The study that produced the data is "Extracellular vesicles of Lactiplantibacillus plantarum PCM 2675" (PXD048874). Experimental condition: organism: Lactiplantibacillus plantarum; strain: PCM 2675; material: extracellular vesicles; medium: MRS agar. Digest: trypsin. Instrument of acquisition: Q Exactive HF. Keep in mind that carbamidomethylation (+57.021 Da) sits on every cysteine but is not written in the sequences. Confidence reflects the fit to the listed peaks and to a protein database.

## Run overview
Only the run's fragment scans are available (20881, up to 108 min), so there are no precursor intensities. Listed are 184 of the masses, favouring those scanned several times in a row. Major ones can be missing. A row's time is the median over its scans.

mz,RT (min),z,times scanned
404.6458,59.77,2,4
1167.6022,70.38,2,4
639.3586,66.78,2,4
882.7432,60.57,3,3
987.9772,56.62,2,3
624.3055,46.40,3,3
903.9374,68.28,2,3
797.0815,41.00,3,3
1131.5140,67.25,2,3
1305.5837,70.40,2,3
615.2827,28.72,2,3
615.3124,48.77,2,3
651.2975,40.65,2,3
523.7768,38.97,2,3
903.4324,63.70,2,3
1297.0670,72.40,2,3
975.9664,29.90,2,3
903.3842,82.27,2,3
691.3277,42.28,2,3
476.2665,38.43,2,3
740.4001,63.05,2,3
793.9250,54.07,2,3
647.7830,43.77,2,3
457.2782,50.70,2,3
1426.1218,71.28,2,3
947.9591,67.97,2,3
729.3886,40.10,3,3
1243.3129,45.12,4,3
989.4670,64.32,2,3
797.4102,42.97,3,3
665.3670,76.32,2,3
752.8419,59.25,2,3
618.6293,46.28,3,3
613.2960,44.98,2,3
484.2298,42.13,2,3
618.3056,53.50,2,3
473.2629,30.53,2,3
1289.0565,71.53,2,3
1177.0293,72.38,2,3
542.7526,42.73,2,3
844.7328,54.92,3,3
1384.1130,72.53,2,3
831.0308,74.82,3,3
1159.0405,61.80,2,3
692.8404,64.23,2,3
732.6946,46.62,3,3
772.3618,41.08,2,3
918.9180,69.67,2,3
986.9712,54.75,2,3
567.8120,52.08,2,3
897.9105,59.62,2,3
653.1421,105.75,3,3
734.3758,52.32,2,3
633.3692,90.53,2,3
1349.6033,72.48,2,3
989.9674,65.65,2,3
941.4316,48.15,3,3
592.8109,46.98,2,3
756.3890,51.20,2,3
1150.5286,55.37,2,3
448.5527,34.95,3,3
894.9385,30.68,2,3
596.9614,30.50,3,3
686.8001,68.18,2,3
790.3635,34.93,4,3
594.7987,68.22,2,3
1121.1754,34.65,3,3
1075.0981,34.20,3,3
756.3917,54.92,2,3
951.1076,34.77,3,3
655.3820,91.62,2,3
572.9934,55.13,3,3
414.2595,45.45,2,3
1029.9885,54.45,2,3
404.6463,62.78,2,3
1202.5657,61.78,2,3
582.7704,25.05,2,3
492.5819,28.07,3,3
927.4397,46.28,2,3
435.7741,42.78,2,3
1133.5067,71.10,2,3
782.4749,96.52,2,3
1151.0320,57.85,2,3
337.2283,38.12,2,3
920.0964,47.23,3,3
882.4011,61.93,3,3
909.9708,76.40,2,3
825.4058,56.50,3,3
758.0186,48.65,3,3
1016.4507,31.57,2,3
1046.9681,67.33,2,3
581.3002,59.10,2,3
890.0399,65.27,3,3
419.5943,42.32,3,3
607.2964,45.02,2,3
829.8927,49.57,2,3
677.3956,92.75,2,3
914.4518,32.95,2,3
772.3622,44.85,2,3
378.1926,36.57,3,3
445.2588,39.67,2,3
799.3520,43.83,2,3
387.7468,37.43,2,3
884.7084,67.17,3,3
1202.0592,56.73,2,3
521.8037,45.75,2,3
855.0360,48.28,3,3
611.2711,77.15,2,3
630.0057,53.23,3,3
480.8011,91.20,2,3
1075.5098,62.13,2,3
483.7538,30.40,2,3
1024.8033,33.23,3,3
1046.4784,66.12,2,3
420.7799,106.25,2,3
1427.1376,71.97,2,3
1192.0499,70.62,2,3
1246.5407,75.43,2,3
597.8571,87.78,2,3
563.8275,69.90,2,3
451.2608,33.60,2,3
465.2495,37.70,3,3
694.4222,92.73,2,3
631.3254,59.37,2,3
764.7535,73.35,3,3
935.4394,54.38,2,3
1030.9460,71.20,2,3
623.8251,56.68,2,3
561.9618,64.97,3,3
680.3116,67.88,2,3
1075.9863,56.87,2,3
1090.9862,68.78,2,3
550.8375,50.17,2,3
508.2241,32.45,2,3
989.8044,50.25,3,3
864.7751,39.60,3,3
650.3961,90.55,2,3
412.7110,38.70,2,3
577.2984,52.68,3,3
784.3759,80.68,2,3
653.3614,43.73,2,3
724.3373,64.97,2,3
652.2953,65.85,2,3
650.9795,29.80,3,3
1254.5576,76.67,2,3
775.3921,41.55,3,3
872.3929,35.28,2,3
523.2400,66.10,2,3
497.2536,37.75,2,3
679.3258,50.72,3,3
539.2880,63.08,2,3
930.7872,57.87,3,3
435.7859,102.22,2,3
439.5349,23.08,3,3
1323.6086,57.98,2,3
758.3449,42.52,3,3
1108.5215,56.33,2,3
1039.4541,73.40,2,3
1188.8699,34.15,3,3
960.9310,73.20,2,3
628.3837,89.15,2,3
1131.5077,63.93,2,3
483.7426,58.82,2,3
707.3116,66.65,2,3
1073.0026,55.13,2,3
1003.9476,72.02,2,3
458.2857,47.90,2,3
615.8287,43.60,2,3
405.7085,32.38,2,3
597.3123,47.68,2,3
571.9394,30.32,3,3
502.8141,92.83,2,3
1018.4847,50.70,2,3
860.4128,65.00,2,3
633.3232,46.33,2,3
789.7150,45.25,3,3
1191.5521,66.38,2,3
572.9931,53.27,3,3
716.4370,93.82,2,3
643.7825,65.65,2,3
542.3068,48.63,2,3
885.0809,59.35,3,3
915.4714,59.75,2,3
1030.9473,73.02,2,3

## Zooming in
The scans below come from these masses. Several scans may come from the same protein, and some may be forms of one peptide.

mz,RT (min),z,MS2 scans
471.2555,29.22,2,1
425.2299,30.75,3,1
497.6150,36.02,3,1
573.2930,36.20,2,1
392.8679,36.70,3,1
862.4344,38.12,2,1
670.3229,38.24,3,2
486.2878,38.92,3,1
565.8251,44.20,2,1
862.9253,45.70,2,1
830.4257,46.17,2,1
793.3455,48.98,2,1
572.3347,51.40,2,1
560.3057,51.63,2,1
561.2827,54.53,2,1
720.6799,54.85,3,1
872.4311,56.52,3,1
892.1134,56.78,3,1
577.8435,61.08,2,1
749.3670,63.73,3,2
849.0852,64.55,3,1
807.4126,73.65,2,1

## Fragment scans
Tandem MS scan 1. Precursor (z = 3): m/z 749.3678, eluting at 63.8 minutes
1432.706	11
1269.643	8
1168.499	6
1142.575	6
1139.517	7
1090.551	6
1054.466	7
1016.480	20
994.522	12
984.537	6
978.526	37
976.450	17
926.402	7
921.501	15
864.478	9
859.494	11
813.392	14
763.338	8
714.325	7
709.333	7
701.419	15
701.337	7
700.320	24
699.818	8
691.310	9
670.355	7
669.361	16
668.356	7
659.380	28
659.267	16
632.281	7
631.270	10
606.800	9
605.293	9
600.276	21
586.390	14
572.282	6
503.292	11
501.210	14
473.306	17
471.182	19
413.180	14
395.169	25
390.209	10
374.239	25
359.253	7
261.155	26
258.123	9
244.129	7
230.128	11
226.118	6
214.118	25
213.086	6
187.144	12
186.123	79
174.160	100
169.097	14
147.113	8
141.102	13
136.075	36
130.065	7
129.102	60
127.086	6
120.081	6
Matches:
1. NVDFTHVYYQGGYDIVINK picked at isotope +1 [very high, 99%]
Source protein: ABC transporter permease subunit (D6U17_16990, A0AB37RCU3, Lactiplantibacillus pentosus)
Fragment ions:
147.11: y1
261.16: y2
374.24: y3
473.31: y4
586.39: y5
701.42: y6
864.48: y7
921.50: y8
978.53: y9
1269.64: y11
1432.71: y12
214.12: b2
714.33: b6
813.39: b7
976.45: b8
1139.52: b9
691.31: b12^2
129.10: y1-18
244.13: y2-17
186.12: a2
501.21: int DFTH
120.08: F immonium
136.08: Y immonium

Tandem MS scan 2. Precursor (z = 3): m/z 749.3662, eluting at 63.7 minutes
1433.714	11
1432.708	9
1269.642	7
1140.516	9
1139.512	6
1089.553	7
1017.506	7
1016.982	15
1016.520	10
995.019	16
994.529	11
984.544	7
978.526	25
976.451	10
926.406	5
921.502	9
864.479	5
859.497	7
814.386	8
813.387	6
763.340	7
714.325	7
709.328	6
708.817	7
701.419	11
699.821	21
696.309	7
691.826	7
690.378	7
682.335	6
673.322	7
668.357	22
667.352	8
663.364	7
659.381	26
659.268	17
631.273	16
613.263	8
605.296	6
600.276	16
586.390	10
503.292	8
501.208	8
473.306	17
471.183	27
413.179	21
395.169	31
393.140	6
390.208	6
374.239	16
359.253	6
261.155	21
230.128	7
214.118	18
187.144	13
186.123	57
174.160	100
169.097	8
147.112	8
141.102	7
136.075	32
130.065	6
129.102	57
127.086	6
Matches:
1. NVDFTHVYYQGGYDIVINK picked at isotope +1 [moderate, 80%]
2. NVDFTHVYYQ[Deamidated]GGYDIVINK [very low, 10%]
Source protein: ABC transporter permease subunit (D6U17_16990, A0AB37RCU3, Lactiplantibacillus pentosus)
Fragment ions (best match):
147.11: y1
261.16: y2
374.24: y3
473.31: y4
586.39: y5
701.42: y6
864.48: y7
921.50: y8
978.53: y9
1269.64: y11
1432.71: y12
214.12: b2
714.33: b6
813.39: b7
976.45: b8
1139.51: b9
129.10: y1-18
1089.55: y10-17
696.31: b6-18
186.12: a2
393.14: int GGYD
501.21: int DFTH
136.08: Y immonium
814.39: b7+i
1140.52: b9+i
1433.71: y12+i

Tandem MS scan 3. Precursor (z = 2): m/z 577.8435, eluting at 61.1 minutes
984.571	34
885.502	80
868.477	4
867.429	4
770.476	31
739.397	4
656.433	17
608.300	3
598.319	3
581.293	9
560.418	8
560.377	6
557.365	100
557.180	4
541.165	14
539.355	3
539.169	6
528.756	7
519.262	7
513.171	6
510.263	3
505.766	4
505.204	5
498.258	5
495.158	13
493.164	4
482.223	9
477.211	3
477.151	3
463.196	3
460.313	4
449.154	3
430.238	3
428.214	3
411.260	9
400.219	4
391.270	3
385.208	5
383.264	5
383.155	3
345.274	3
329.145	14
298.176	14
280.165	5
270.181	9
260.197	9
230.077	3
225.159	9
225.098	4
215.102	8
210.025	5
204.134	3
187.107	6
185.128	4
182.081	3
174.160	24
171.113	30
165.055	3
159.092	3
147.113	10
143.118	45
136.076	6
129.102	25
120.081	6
Matches:
1. GLVDNVPSIIK [very high, 99%]
Source protein: Large ribosomal subunit protein bL12 (rplL, Q88YW7, Lactiplantibacillus plantarum)
Fragment ions:
147.11: y1
260.20: y2
460.31: y4
557.37: y5
656.43: y6
770.48: y7
885.50: y8
984.57: y9
171.11: b2
270.18: b3
385.21: b4
598.32: b6
129.10: y1-18
539.36: y5-18
868.48: y8-17
482.22: b5-17
581.29: b6-17
143.12: a2
187.11: int VD-28
215.10: int VD
230.08: int DN
280.17: int PSI-18
298.18: int PSI
329.15: int VDN
411.26: int PSII
428.21: int VDNV

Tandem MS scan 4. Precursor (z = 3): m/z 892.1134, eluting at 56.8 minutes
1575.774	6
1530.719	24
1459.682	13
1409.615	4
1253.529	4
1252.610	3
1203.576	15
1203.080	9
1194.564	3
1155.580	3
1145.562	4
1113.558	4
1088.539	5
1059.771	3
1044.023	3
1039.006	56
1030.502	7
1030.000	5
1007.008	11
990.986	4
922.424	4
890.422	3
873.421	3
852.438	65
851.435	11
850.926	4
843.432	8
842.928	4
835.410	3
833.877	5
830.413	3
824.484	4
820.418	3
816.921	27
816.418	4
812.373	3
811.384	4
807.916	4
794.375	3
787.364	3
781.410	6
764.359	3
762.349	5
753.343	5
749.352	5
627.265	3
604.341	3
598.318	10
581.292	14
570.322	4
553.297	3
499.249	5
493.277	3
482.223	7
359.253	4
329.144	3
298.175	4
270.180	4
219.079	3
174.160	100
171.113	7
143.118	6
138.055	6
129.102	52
Against scan 3, this peptide measures about 1519.65 Da heavier. The peaks in common include scan 3's b2, b3 and b6.
Matches:
1. GLVDNVPSIIKEGVSEDEANDM[Oxidation]KAK [high, 90%]
Source protein: Large ribosomal subunit protein bL12 (rplL, Q88YW7, Lactiplantibacillus plantarum)
Fragment ions:
493.28: y4
922.42: y8
1253.53: y11
627.27: y11^2
1409.62: y13
833.88: y15^2
890.42: y16^2
1039.01: y19^2
1088.54: y20^2
1145.56: y21^2
1203.08: y22^2
1252.61: y23^2
835.41: y23^3
171.11: b2
270.18: b3
499.25: b5
598.32: b6
129.10: y1-18
1007.01: y19-64^2
1030.00: y19-18^2
1030.50: y19-17^2
1113.56: y21-64^2
1194.56: y22-17^2
482.22: b5-17
581.29: b6-17
143.12: a2
570.32: a6
298.18: int PSI
329.14: int VDN
1203.58: y22^2+i

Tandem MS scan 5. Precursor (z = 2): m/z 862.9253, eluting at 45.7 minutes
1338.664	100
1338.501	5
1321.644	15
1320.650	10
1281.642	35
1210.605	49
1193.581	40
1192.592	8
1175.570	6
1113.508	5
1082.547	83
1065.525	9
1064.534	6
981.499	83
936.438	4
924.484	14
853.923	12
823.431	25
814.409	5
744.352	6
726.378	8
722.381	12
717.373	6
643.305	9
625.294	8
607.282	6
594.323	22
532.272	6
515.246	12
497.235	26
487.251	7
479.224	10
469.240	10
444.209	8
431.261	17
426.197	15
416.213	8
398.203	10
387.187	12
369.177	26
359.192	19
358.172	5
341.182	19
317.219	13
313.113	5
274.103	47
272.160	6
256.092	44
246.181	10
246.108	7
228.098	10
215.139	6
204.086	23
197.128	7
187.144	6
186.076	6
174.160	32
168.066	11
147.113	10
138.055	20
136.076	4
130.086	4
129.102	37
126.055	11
Matches:
1. N[Deamidated]GTLGAQTGTTQYNAVK [very high, 99%]
Source protein: ABC transporter permease subunit (D6U17_16990, A0AB37RCU3, Lactiplantibacillus pentosus)
Fragment ions:
147.11: y1
246.18: y2
317.22: y3
431.26: y4
594.32: y5
722.38: y6
823.43: y7
924.48: y8
981.50: y9
1082.55: y10
1210.61: y11
1281.64: y12
1338.66: y13
726.38: y14^2
274.10: b3
387.19: b4
444.21: b5
515.25: b6
643.31: b7
744.35: b8
129.10: y1-18
130.09: y1-17
1064.53: y10-18
1065.53: y10-17
1192.59: y11-18
1193.58: y11-17
1320.65: y13-18
1321.64: y13-17
717.37: y14-18^2
256.09: b3-18
369.18: b4-18
426.20: b5-18
497.24: b6-18
625.29: b7-18
1113.51: b12-18
246.11: a3
359.19: a4
416.21: a5
487.25: a6
853.92: precursor-18^2
187.14: int TL-28
197.13: int TL-18
215.14: int TL
272.16: int GTL
358.17: int GAQT
136.08: Y immonium

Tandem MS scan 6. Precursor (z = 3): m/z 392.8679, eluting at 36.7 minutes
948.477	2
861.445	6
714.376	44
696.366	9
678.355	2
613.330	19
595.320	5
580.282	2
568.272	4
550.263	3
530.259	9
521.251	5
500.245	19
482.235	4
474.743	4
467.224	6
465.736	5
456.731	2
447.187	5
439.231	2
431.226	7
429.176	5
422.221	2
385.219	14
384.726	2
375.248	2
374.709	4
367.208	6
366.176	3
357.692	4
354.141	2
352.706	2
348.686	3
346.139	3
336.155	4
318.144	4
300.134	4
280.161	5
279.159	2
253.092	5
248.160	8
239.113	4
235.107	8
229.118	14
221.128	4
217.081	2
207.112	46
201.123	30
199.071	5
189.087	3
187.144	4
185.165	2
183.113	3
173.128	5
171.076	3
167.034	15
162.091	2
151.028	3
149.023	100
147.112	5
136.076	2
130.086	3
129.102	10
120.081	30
Matches:
1. VESFTLDHTK [very high, 99%]
Source protein: S-ribosylhomocysteine lyase (luxS, Q88YI6, Lactiplantibacillus plantarum)
Fragment ions:
147.11: y1
248.16: y2
385.22: y3
500.25: y4
613.33: y5
714.38: y6
357.69: y6^2
861.45: y7
431.23: y7^2
948.48: y8
474.74: y8^2
229.12: b2
129.10: y1-18
130.09: y1-17
367.21: y3-18
482.24: y4-18
595.32: y5-18
696.37: y6-18
348.69: y6-18^2
422.22: y7-18^2
465.74: y8-18^2
530.26: y9-18^2
201.12: a2
189.09: int ES-28
199.07: int ES-18
207.11: int SF-28
217.08: int ES
235.11: int SF
239.11: int HT
253.09: int DH
318.14: int SFT-18
336.16: int SFT
354.14: int DHT
366.18: int LDH
467.22: int TLDH
120.08: F immonium

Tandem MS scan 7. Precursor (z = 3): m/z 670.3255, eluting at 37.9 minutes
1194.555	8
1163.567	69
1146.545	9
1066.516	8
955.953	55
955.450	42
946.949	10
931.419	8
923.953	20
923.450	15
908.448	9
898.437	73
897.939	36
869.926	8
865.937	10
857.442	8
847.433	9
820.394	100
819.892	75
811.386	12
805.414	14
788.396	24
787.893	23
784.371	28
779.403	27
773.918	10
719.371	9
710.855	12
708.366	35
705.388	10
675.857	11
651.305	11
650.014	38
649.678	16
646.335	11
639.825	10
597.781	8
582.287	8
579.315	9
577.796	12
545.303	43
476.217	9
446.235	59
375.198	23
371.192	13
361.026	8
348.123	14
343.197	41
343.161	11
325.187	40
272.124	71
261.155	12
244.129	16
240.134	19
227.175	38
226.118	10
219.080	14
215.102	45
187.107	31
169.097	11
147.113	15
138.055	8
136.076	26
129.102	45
Matches:
1. VDGVAM[Oxidation]EKPSAEAYVANNK [very high, 99%]
Source protein: ABC transporter permease subunit (D6U17_16990, A0AB37RCU3, Lactiplantibacillus pentosus)
Fragment ions:
147.11: y1
261.16: y2
375.20: y3
446.24: y4
545.30: y5
708.37: y6
779.40: y7
908.45: y8
1066.52: y10
1163.57: y11
582.29: y11^2
646.34: y12^2
710.86: y13^2
784.37: y14^2
819.89: y15^2
897.94: y17^2
955.45: y18^2
215.10: b2
272.12: b3
371.19: b4
651.31: b13^2
129.10: y1-18
1146.55: y11-17
787.89: y15-64^2
811.39: y15-17^2
865.94: y17-64^2
923.45: y18-64^2
187.11: a2
244.13: a3
343.20: a4
219.08: int AM[Oxidation]
343.16: int DGVA
348.12: int AM[Oxidation]E
476.22: int AM[Oxidation]EK
136.08: Y immonium
788.40: y15-64^2+i
820.39: y15^2+i
898.44: y17^2+i
923.95: y18-64^2+i
955.95: y18^2+i

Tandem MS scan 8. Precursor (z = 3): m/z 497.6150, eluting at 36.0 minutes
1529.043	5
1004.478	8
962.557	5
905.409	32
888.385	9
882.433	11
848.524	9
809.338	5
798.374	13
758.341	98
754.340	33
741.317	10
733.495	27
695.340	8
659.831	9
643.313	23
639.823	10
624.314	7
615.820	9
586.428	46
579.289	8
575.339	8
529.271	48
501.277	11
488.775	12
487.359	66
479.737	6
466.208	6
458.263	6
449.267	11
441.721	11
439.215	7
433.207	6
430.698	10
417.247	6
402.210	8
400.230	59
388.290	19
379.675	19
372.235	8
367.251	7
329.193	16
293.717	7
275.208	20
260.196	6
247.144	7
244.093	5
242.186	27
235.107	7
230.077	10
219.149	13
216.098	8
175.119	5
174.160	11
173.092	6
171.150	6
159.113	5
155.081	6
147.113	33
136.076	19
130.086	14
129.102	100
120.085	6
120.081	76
Matches:
1. RTAAENDFVVLKK [very high, 99%]
Fragment ions:
147.11: y1
275.21: y2
388.29: y3
487.36: y4
586.43: y5
293.72: y5^2
733.50: y6
367.25: y6^2
848.52: y7
962.56: y8
329.19: b3
400.23: b4
529.27: b5
643.31: b6
758.34: b7
379.68: b7^2
905.41: b8
1004.48: b9
129.10: y1-18
130.09: y1-17
741.32: b7-17
888.39: b8-17
372.24: a4
501.28: a5
155.08: int TA-18
173.09: int TA
216.10: int EN-28
219.15: int FV-28
230.08: int ND
242.19: int LK
244.09: int EN
247.14: int FV
120.08: F immonium

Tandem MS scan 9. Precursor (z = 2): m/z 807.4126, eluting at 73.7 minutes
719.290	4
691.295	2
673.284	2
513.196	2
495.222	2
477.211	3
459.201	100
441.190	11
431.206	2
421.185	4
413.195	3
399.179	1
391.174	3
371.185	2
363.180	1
Matches:
1. SM[Oxidation]SFDSLLVALQTGK picked at isotope +1 [very low, 30%]
Source protein: ABC transporter permease subunit (D6U17_16990, A0AB37RCU3, Lactiplantibacillus pentosus), if the peptide is right
Fragment ions: none

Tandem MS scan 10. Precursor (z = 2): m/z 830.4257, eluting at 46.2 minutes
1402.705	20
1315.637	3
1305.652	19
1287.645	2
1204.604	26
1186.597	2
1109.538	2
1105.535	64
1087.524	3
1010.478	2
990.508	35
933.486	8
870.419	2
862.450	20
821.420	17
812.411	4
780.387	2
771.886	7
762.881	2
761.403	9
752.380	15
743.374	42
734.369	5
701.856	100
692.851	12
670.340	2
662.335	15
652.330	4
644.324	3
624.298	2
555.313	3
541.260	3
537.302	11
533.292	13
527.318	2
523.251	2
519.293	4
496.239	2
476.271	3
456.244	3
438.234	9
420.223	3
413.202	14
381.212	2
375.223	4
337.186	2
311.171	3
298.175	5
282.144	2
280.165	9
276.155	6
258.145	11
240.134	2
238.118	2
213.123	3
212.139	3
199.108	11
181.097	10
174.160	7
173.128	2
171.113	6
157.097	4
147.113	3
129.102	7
Matches:
1. VGTPTVDGATVEGTVEK [very high, 99%]
Source protein: Large ribosomal subunit protein bL21 (rplU, Q88WN5, Lactiplantibacillus plantarum)
Fragment ions:
147.11: y1
276.16: y2
375.22: y3
476.27: y4
533.29: y5
662.34: y6
761.40: y7
862.45: y8
933.49: y9
990.51: y10
1105.54: y11
1204.60: y12
1305.65: y13
1402.71: y14
701.86: y14^2
752.38: y15^2
157.10: b2
258.15: b3
456.24: b5
555.31: b6
670.34: b7
644.32: y6-18
1087.52: y11-18
1186.60: y12-18
1287.65: y13-18
692.85: y14-18^2
743.37: y15-18^2
771.89: y16-18^2
240.13: b3-18
337.19: b4-18
438.23: b5-18
537.30: b6-18
652.33: b7-18
780.39: b9-18
1109.54: b12-18
129.10: a2
527.32: a6
821.42: precursor-18^2
171.11: int TP-28
181.10: int TP-18
199.11: int TP
280.17: int PTV-18
298.18: int PTV
413.20: int PTVD
541.26: int PTVDGA

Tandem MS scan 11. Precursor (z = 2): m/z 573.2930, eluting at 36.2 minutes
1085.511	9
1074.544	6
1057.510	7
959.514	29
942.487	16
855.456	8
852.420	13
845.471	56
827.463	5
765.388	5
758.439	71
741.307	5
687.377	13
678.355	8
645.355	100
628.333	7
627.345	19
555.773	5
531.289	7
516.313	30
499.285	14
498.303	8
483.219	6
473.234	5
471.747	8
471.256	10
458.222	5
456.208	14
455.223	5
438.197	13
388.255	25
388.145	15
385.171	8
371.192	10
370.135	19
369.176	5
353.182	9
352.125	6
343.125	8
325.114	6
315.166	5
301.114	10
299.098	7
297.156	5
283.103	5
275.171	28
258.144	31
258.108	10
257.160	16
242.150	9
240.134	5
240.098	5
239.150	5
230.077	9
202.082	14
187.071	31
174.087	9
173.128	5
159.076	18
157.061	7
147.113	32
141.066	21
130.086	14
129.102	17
Matches:
1. ADNSLEQIQK [very high, 99%]
Source protein: ABC transporter permease subunit (D6U17_16990, A0AB37RCU3, Lactiplantibacillus pentosus)
Fragment ions:
147.11: y1
275.17: y2
388.26: y3
516.31: y4
645.36: y5
758.44: y6
845.47: y7
959.51: y8
1074.54: y9
187.07: b2
301.11: b3
388.15: b4
129.10: y1-18
130.09: y1-17
257.16: y2-18
258.14: y2-17
498.30: y4-18
499.29: y4-17
627.35: y5-18
628.33: y5-17
827.46: y7-18
942.49: y8-17
471.26: y8-18^2
471.75: y8-17^2
1057.51: y9-17
283.10: b3-18
370.14: b4-18
483.22: b5-18
741.31: b7-17
159.08: a2
174.09: int NS-28
202.08: int NS
230.08: int DN
240.10: int EQ-18
242.15: int QI
258.11: int EQ
297.16: int NSL-18
315.17: int NSL
353.18: int LEQ-18
371.19: int LEQ
458.22: int SLEQ

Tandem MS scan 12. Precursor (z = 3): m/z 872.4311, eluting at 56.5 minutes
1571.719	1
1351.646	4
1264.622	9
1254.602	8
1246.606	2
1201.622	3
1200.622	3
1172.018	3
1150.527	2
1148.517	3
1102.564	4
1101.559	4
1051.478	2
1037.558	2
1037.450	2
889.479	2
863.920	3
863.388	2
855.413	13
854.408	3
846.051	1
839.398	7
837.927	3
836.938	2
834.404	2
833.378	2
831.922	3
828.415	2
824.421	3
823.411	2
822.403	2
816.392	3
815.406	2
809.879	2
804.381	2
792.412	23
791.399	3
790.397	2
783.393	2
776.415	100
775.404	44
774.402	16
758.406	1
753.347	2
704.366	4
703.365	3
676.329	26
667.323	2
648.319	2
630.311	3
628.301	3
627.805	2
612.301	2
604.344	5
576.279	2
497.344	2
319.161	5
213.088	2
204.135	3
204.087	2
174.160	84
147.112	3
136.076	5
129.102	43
Matches:
1. KGVLVM[Oxidation]GTSPDYPPYEFQATVN[Deamidated]GK [high, 85%]
Source protein: ABC transporter permease subunit (D6U17_16990, A0AB37RCU3, Lactiplantibacillus pentosus)
Fragment ions:
147.11: y1
204.14: y2
319.16: y3
1254.60: y11
627.81: y11^2
1351.65: y12
676.33: y12^2
497.34: b5
889.48: b9
1101.56: b11
1264.62: b12
129.10: y1-18
667.32: y12-18^2
1037.56: b11-64
1200.62: b12-64
1246.61: b12-18
136.08: Y immonium
1102.56: b11+i
1201.62: b12-64+i

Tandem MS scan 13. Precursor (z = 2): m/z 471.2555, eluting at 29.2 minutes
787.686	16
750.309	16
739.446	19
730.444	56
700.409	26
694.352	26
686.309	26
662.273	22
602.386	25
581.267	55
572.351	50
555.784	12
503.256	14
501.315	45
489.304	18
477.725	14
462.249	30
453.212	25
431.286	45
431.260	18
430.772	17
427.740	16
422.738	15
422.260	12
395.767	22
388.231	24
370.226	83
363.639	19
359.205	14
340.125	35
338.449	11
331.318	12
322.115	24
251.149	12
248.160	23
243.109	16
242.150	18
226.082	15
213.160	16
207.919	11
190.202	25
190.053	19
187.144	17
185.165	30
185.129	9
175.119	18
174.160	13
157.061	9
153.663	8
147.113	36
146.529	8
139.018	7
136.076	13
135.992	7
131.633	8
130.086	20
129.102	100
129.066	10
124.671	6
Matches:
1. SDHLQITK [very high, 98%]
Source protein: DUF4479 and tRNA-binding domain-containing protein (JH395_08990, A0A0L7Y1Z5, Lactiplantibacillus plantarum)
Fragment ions:
147.11: y1
248.16: y2
489.30: y4
602.39: y5
739.45: y6
370.23: y6^2
427.74: y7^2
340.13: b3
453.21: b4
581.27: b5
694.35: b6
129.10: y1-18
130.09: y1-17
322.12: b3-18
462.25: precursor-18^2

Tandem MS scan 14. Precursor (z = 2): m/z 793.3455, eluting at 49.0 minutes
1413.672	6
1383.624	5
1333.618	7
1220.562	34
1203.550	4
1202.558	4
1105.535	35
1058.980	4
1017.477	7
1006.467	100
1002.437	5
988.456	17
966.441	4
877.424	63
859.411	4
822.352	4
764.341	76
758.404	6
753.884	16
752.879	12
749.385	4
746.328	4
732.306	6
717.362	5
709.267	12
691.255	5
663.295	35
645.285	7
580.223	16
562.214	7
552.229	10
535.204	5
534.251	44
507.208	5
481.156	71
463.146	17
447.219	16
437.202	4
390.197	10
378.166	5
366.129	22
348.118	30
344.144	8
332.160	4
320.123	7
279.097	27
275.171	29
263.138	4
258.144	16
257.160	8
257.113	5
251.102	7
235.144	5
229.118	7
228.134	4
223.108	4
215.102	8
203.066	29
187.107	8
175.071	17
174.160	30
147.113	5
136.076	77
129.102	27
Matches:
1. DSYDVELTESGDQK [very high, 99%]
Source protein: Large ribosomal subunit protein bL12 (rplL, Q88YW7, Lactiplantibacillus plantarum)
Fragment ions:
147.11: y1
275.17: y2
390.20: y3
447.22: y4
534.25: y5
663.30: y6
764.34: y7
877.42: y8
1006.47: y9
1105.54: y10
1220.56: y11
1383.62: y12
203.07: b2
366.13: b3
481.16: b4
580.22: b5
709.27: b6
822.35: b7
129.10: y1-18
257.16: y2-18
258.14: y2-17
645.29: y6-18
746.33: y7-18
859.41: y8-18
988.46: y9-18
1202.56: y11-18
348.12: b3-18
463.15: b4-18
562.21: b5-18
691.26: b6-18
175.07: a2
552.23: a5
187.11: int DV-28
215.10: int DV
223.11: int SY-28
229.12: int VE
251.10: int SY
279.10: int YD
344.14: int DVE
378.17: int YDV
507.21: int YDVE
136.08: Y immonium

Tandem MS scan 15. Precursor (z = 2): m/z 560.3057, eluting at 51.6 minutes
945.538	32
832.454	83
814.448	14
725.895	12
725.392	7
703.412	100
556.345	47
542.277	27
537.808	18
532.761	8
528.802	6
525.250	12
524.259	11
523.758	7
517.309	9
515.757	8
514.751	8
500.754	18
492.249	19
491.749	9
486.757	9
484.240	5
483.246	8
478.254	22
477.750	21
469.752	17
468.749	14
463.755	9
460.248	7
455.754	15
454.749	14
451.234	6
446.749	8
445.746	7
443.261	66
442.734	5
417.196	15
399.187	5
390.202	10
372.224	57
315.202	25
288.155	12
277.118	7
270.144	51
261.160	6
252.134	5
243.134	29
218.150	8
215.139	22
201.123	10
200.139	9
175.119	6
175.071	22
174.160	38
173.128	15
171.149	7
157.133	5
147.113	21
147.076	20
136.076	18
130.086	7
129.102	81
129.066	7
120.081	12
Matches:
1. SSLEFIAGPAK [very high, 99%]
Source protein: S-ribosylhomocysteine lyase (luxS, Q88YI6, Lactiplantibacillus plantarum)
Fragment ions:
147.11: y1
218.15: y2
315.20: y3
372.22: y4
443.26: y5
556.35: y6
703.41: y7
832.45: y8
945.54: y9
175.07: b2
288.16: b3
417.20: b4
129.10: y1-18
130.09: y1-17
200.14: y2-18
201.12: y2-17
814.45: y8-18
270.14: b3-18
399.19: b4-18
147.08: a2
129.07: int AG
215.14: int LE-28
243.13: int LE
261.16: int FI
277.12: int EF
390.20: int LEF
120.08: F immonium

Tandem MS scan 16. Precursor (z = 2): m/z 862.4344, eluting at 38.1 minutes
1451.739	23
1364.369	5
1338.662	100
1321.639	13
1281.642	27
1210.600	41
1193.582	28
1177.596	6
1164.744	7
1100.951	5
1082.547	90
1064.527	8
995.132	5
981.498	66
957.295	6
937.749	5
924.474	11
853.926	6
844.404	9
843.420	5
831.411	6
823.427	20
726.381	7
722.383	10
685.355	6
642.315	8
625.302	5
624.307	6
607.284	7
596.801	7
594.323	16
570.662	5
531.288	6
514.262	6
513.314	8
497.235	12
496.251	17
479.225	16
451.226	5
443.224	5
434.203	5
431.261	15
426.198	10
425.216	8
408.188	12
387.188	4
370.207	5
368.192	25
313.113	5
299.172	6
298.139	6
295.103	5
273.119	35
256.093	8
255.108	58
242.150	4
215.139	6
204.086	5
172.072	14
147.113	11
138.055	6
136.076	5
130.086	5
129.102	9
Against scan 5, this peptide measures about 0.98 Da lighter. The peaks in common include scan 5's y7, y8, y9, y10, y11, y12, y13 and y14^2. Moved by the same mass: that scan's b3 to 273.12, b5 to 443.22, b6 to 514.26, b7 to 642.32.
Matches:
1. NGTLGAQTGTTQYNAVK [very high, 99%]
Source protein: ABC transporter permease subunit (D6U17_16990, A0AB37RCU3, Lactiplantibacillus pentosus)
Fragment ions:
147.11: y1
431.26: y4
594.32: y5
722.38: y6
823.43: y7
924.47: y8
981.50: y9
1082.55: y10
1210.60: y11
1281.64: y12
1338.66: y13
1451.74: y14
726.38: y14^2
172.07: b2
273.12: b3
443.22: b5
514.26: b6
642.32: b7
129.10: y1-18
130.09: y1-17
1064.53: y10-18
1193.58: y11-17
596.80: y11-18^2
1321.64: y13-17
255.11: b3-18
256.09: b3-17
368.19: b4-18
425.22: b5-18
426.20: b5-17
496.25: b6-18
497.24: b6-17
624.31: b7-18
853.93: precursor-17^2
215.14: int TL
242.15: int LGA
370.21: int LGAQ
136.08: Y immonium

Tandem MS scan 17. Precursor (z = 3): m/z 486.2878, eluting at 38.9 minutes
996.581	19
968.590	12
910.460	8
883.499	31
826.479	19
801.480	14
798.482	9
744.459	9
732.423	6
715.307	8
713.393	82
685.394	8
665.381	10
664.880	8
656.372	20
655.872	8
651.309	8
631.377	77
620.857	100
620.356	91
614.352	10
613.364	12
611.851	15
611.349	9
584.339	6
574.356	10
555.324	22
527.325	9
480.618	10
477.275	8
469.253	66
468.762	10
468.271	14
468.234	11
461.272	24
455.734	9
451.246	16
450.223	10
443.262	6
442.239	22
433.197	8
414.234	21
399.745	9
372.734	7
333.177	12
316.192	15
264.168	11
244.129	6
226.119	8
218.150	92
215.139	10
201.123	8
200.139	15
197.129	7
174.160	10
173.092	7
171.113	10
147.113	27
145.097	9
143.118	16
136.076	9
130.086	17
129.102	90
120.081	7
Matches:
1. AVRDITGLGLKDAK [very high, 99%]
Source protein: Large ribosomal subunit protein bL12 (rplL, Q88YW7, Lactiplantibacillus plantarum)
Fragment ions:
147.11: y1
218.15: y2
333.18: y3
461.27: y4
574.36: y5
631.38: y6
316.19: y6^2
744.46: y7
372.73: y7^2
801.48: y8
171.11: b2
442.24: b4
555.32: b5
656.37: b6
713.39: b7
826.48: b8
883.50: b9
996.58: b10
620.36: b12^2
655.87: b13^2
129.10: y1-18
130.09: y1-17
200.14: y2-18
201.12: y2-17
443.26: y4-18
613.36: y6-18
614.35: y6-17
611.35: b12-18^2
143.12: a2
685.39: a7
798.48: a8
968.59: a10
197.13: int IT-18
215.14: int IT
244.13: int KD
414.23: int GLKD
620.86: b12^2+i

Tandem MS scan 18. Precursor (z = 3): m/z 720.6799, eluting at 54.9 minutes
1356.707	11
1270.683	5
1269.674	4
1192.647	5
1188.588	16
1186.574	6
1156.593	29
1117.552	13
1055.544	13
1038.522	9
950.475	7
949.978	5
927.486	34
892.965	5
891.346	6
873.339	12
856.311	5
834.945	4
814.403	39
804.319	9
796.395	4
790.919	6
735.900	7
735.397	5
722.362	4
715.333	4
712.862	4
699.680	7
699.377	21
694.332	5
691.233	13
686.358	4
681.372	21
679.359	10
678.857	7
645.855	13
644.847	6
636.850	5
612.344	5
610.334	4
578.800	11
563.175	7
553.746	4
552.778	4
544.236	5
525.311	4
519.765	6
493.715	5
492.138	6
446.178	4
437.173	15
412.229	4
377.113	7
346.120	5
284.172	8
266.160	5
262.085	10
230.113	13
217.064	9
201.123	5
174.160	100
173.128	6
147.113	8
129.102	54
Matches:
1. M[Oxidation]NDDAQLSITQLDSSLQHK [very high, 99%]
Source protein: Uncharacterized protein (Lp19_2378, A0A0G9FA91, Lactiplantibacillus plantarum)
Fragment ions:
147.11: y1
284.17: y2
412.23: y3
525.31: y4
612.34: y5
699.38: y6
814.40: y7
927.49: y8
1055.54: y9
1156.59: y10
578.80: y10^2
1269.67: y11
1356.71: y12
678.86: y12^2
735.40: y13^2
834.95: y15^2
949.98: y17^2
262.09: b2
377.11: b3
492.14: b4
563.18: b5
691.23: b6
804.32: b7
891.35: b8
129.10: y1-18
266.16: y2-18
681.37: y6-18
796.40: y7-18
1038.52: y9-17
519.77: y9-17^2
790.92: y14-17^2
873.34: b8-18
173.13: int LS-28
201.12: int LS
230.11: int TQ
679.36: y12^2+i
735.90: y13^2+i
950.48: y17^2+i
1270.68: y11+i

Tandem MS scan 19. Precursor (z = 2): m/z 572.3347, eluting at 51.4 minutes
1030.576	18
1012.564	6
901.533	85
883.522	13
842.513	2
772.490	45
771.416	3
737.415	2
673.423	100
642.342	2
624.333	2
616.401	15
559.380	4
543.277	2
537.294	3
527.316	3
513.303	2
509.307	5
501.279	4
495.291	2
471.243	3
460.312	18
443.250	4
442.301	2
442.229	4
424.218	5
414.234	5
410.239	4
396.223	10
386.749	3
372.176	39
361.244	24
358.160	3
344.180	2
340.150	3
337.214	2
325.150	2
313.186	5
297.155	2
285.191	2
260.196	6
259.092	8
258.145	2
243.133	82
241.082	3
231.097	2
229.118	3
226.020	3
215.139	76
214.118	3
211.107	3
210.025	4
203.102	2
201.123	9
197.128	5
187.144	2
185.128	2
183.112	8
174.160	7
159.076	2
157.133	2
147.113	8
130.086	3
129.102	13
Matches:
1. LEEVGGVVTLK [very high, 99%]
Source protein: Large ribosomal subunit protein bL12 (rplL, Q88YW7, Lactiplantibacillus plantarum)
Fragment ions:
147.11: y1
260.20: y2
361.24: y3
460.31: y4
559.38: y5
616.40: y6
673.42: y7
337.21: y7^2
772.49: y8
386.75: y8^2
901.53: y9
1030.58: y10
243.13: b2
372.18: b3
471.24: b4
129.10: y1-18
130.09: y1-17
442.30: y4-18
883.52: y9-18
1012.56: y10-18
215.14: a2
344.18: a3
443.25: a4
183.11: int VT-18
201.12: int VT
211.11: int EV-18
214.12: int VGG
229.12: int EV
231.10: int EE-28
241.08: int EE-18
259.09: int EE
313.19: int VGGV
340.15: int EEV-18
358.16: int EEV

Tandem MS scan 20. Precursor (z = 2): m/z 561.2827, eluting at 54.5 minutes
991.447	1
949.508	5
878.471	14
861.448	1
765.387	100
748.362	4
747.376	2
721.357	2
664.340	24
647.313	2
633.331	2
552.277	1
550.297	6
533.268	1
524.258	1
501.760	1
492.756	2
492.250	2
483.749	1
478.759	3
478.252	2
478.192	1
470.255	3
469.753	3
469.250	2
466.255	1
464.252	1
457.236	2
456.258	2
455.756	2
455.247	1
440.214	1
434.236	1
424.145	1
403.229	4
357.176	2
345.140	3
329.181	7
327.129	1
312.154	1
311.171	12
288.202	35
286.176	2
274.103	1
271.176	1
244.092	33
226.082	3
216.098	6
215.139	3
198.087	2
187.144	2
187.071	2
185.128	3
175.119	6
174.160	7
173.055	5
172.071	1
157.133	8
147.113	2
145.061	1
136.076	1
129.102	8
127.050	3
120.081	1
Matches:
1. GDAITNFDLR [very high, 99%]
Source protein: S-ribosylhomocysteine lyase (luxS, Q88YI6, Lactiplantibacillus plantarum)
Fragment ions:
175.12: y1
288.20: y2
403.23: y3
550.30: y4
664.34: y5
765.39: y6
878.47: y7
949.51: y8
173.06: b2
244.09: b3
357.18: b4
271.18: y2-17
533.27: y4-17
647.31: y5-17
747.38: y6-18
748.36: y6-17
861.45: y7-17
466.26: y8-18^2
524.26: y9-17^2
226.08: b3-18
440.21: b5-18
145.06: a2
216.10: a3
329.18: a4
552.28: precursor-18^2
157.13: int AI-28
185.13: int AI
187.07: int DA
187.14: int IT-28
215.14: int IT
286.18: int AIT
478.19: int TNFD
120.08: F immonium

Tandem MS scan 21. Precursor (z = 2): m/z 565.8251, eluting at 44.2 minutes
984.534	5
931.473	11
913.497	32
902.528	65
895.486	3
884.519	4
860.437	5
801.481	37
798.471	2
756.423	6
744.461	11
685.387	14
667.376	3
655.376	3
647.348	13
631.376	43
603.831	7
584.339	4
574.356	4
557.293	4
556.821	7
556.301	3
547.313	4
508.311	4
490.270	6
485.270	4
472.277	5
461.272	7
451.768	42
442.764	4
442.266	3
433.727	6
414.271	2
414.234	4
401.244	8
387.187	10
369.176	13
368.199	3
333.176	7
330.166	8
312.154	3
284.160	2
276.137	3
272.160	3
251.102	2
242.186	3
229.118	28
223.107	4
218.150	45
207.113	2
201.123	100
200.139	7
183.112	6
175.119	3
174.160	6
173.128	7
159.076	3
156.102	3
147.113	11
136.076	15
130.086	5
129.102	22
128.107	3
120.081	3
Relative to scan 17, this peptide measures about 326.21 Da lighter. Recurring here: that scan's y1, y2, y3, y4, y5, y6, y7 and y8. Shifted by that mass: scan 17's b5 to 229.12 (b2 here), b6 to 330.17 (b3 here), b7 to 387.19 (b4 here), b9 to 557.29 (b6 here).
Matches:
1. DITGLGLKDAK [very high, 99%]
Source protein: Large ribosomal subunit protein bL12 (rplL, Q88YW7, Lactiplantibacillus plantarum)
Fragment ions:
147.11: y1
218.15: y2
333.18: y3
461.27: y4
574.36: y5
631.38: y6
744.46: y7
801.48: y8
401.24: y8^2
902.53: y9
451.77: y9^2
508.31: y10^2
229.12: b2
330.17: b3
387.19: b4
557.29: b6
798.47: b8
913.50: b9
984.53: b10
129.10: y1-18
130.09: y1-17
200.14: y2-18
884.52: y9-18
442.76: y9-18^2
312.15: b3-18
369.18: b4-18
895.49: b9-18
201.12: a2
556.82: precursor-18^2
159.08: int TG
242.19: int LK
272.16: int ITG
414.23: int GLKD

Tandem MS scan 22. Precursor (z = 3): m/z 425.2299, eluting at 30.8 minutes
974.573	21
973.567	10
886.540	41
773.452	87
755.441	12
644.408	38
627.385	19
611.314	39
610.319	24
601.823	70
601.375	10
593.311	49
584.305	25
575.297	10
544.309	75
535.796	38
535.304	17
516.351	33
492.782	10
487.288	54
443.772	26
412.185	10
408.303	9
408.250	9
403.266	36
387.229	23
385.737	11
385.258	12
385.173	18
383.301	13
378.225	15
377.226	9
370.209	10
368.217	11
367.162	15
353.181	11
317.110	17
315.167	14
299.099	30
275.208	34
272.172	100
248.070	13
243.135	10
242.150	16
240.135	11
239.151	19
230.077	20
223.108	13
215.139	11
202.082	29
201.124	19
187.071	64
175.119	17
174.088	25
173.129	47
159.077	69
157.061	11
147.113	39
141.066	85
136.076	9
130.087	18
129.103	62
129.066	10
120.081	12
Against scan 11, the neutral mass is about 128.10 Da heavier. The peaks in common include scan 11's b2 and y1. Shifted by that mass: scan 11's y2 to 403.27 (y3 here), y3 to 516.35 (y4 here), y4 to 644.41 (y5 here), y5 to 773.45 (y6 here), y6 to 886.54 (y7 here).
Matches:
1. ADNSLEQIQKK [very high, 99%]
Source protein: ABC transporter permease subunit (D6U17_16990, A0AB37RCU3, Lactiplantibacillus pentosus)
Fragment ions:
147.11: y1
275.21: y2
403.27: y3
516.35: y4
644.41: y5
773.45: y6
387.23: y6^2
886.54: y7
443.77: y7^2
973.57: y8
487.29: y8^2
544.31: y9^2
601.82: y10^2
187.07: b2
129.10: y1-18
130.09: y1-17
385.26: y3-18
627.39: y5-17
755.44: y6-18
378.23: y6-18^2
535.30: y9-18^2
535.80: y9-17^2
593.31: y10-17^2
159.08: a2
173.13: int SL-28
174.09: int NS-28
201.12: int SL
202.08: int NS
215.14: int LE-28
230.08: int DN
242.15: int QI
243.14: int LE
299.10: int DNS-18
315.17: int NSL
317.11: int DNS
370.21: int QIQ

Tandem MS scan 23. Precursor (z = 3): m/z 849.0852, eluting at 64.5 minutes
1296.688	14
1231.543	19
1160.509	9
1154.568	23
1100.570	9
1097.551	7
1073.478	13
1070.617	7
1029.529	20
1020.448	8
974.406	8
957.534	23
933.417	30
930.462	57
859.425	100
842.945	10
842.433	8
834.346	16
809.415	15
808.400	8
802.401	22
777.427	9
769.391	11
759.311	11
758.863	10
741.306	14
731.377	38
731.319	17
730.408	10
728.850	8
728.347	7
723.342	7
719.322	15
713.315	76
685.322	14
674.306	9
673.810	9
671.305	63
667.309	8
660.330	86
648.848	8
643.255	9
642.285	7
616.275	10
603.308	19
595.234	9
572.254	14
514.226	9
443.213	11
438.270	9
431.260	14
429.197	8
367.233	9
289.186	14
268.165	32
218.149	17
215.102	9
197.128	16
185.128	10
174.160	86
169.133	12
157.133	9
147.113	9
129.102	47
Matches:
1. AIEEEFDVSASAPVAVAGAAGGDAAAAK [very high, 99%]
Source protein: Large ribosomal subunit protein bL12 (rplL, Q88YW7, Lactiplantibacillus plantarum)
Fragment ions:
147.11: y1
218.15: y2
289.19: y3
431.26: y5
603.31: y7
660.33: y8
802.40: y10
859.43: y11
930.46: y12
1029.53: y13
1100.57: y14
1296.69: y16
648.85: y16^2
185.13: b2
443.21: b4
572.25: b5
719.32: b6
834.35: b7
933.42: b8
1020.45: b9
129.10: y1-18
1073.48: b10-18
1160.51: b11-18
1231.54: b12-18
157.13: a2
169.13: int PV-28
197.13: int PV
215.10: int DV
268.17: int APV
367.23: int PVAV
438.27: int PVAVA

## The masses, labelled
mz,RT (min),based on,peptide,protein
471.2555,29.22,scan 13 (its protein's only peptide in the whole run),SDHLQITK,DUF4479 and tRNA-binding domain-containing protein (A0A0L7Y1Z5) (rests on one peptide)
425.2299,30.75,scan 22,ADNSLEQIQKK,ABC transporter permease subunit (A0AB37RCU3)
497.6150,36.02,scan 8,RTAAENDFVVLKK,-
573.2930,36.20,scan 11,ADNSLEQIQK,ABC transporter permease subunit (A0AB37RCU3)
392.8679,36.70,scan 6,VESFTLDHTK,luxS
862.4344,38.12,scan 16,NGTLGAQTGTTQYNAVK,ABC transporter permease subunit (A0AB37RCU3)
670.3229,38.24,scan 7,VDGVAM[Oxidation]EKPSAEAYVANNK,ABC transporter permease subunit (A0AB37RCU3)
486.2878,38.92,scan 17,AVRDITGLGLKDAK,rplL
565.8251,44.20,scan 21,DITGLGLKDAK,rplL
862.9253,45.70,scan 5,N[Deamidated]GTLGAQTGTTQYNAVK,ABC transporter permease subunit (A0AB37RCU3)
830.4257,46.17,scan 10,VGTPTVDGATVEGTVEK,rplU
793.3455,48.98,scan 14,DSYDVELTESGDQK,rplL
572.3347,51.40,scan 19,LEEVGGVVTLK,rplL
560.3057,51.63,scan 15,SSLEFIAGPAK,luxS
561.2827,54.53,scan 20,GDAITNFDLR,luxS
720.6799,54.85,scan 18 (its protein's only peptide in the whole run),M[Oxidation]NDDAQLSITQLDSSLQHK,Uncharacterized protein (A0A0G9FA91) (rests on one peptide)
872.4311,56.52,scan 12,KGVLVM[Oxidation]GTSPDYPPYEFQATVN[Deamidated]GK,ABC transporter permease subunit (A0AB37RCU3)
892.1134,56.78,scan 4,GLVDNVPSIIKEGVSEDEANDM[Oxidation]KAK,rplL
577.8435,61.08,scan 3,GLVDNVPSIIK,rplL
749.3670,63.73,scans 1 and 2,NVDFTHVYYQGGYDIVINK picked at isotope +1,ABC transporter permease subunit (A0AB37RCU3)
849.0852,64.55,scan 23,AIEEEFDVSASAPVAVAGAAGGDAAAAK,rplL
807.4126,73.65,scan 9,SM[Oxidation]SFDSLLVALQTGK picked at isotope +1 (only a guess),"ABC transporter permease subunit (A0AB37RCU3), if the peptide is right"

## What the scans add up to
- Scans 1, 2, 5, 7, 11, 12, 16 and 22: 6 peptides of ABC transporter permease subunit (D6U17_16990, A0AB37RCU3, Lactiplantibacillus pentosus). These scans cover residues 31-64, 121-139, 153-169 and 194-212 of its 491 residues. Scan 9 may belong here too.
- Scans 3, 4, 14, 17, 19, 21 and 23: 7 peptides of Large ribosomal subunit protein bL12 (rplL, Q88YW7, Lactiplantibacillus plantarum). These scans cover residues 26-67 and 73-122 of its 122 residues.
- Scans 6, 15 and 20: 3 peptides of S-ribosylhomocysteine lyase (luxS, Q88YI6, Lactiplantibacillus plantarum). These scans cover residues 4-13, 30-39 and 102-112 of its 158 residues.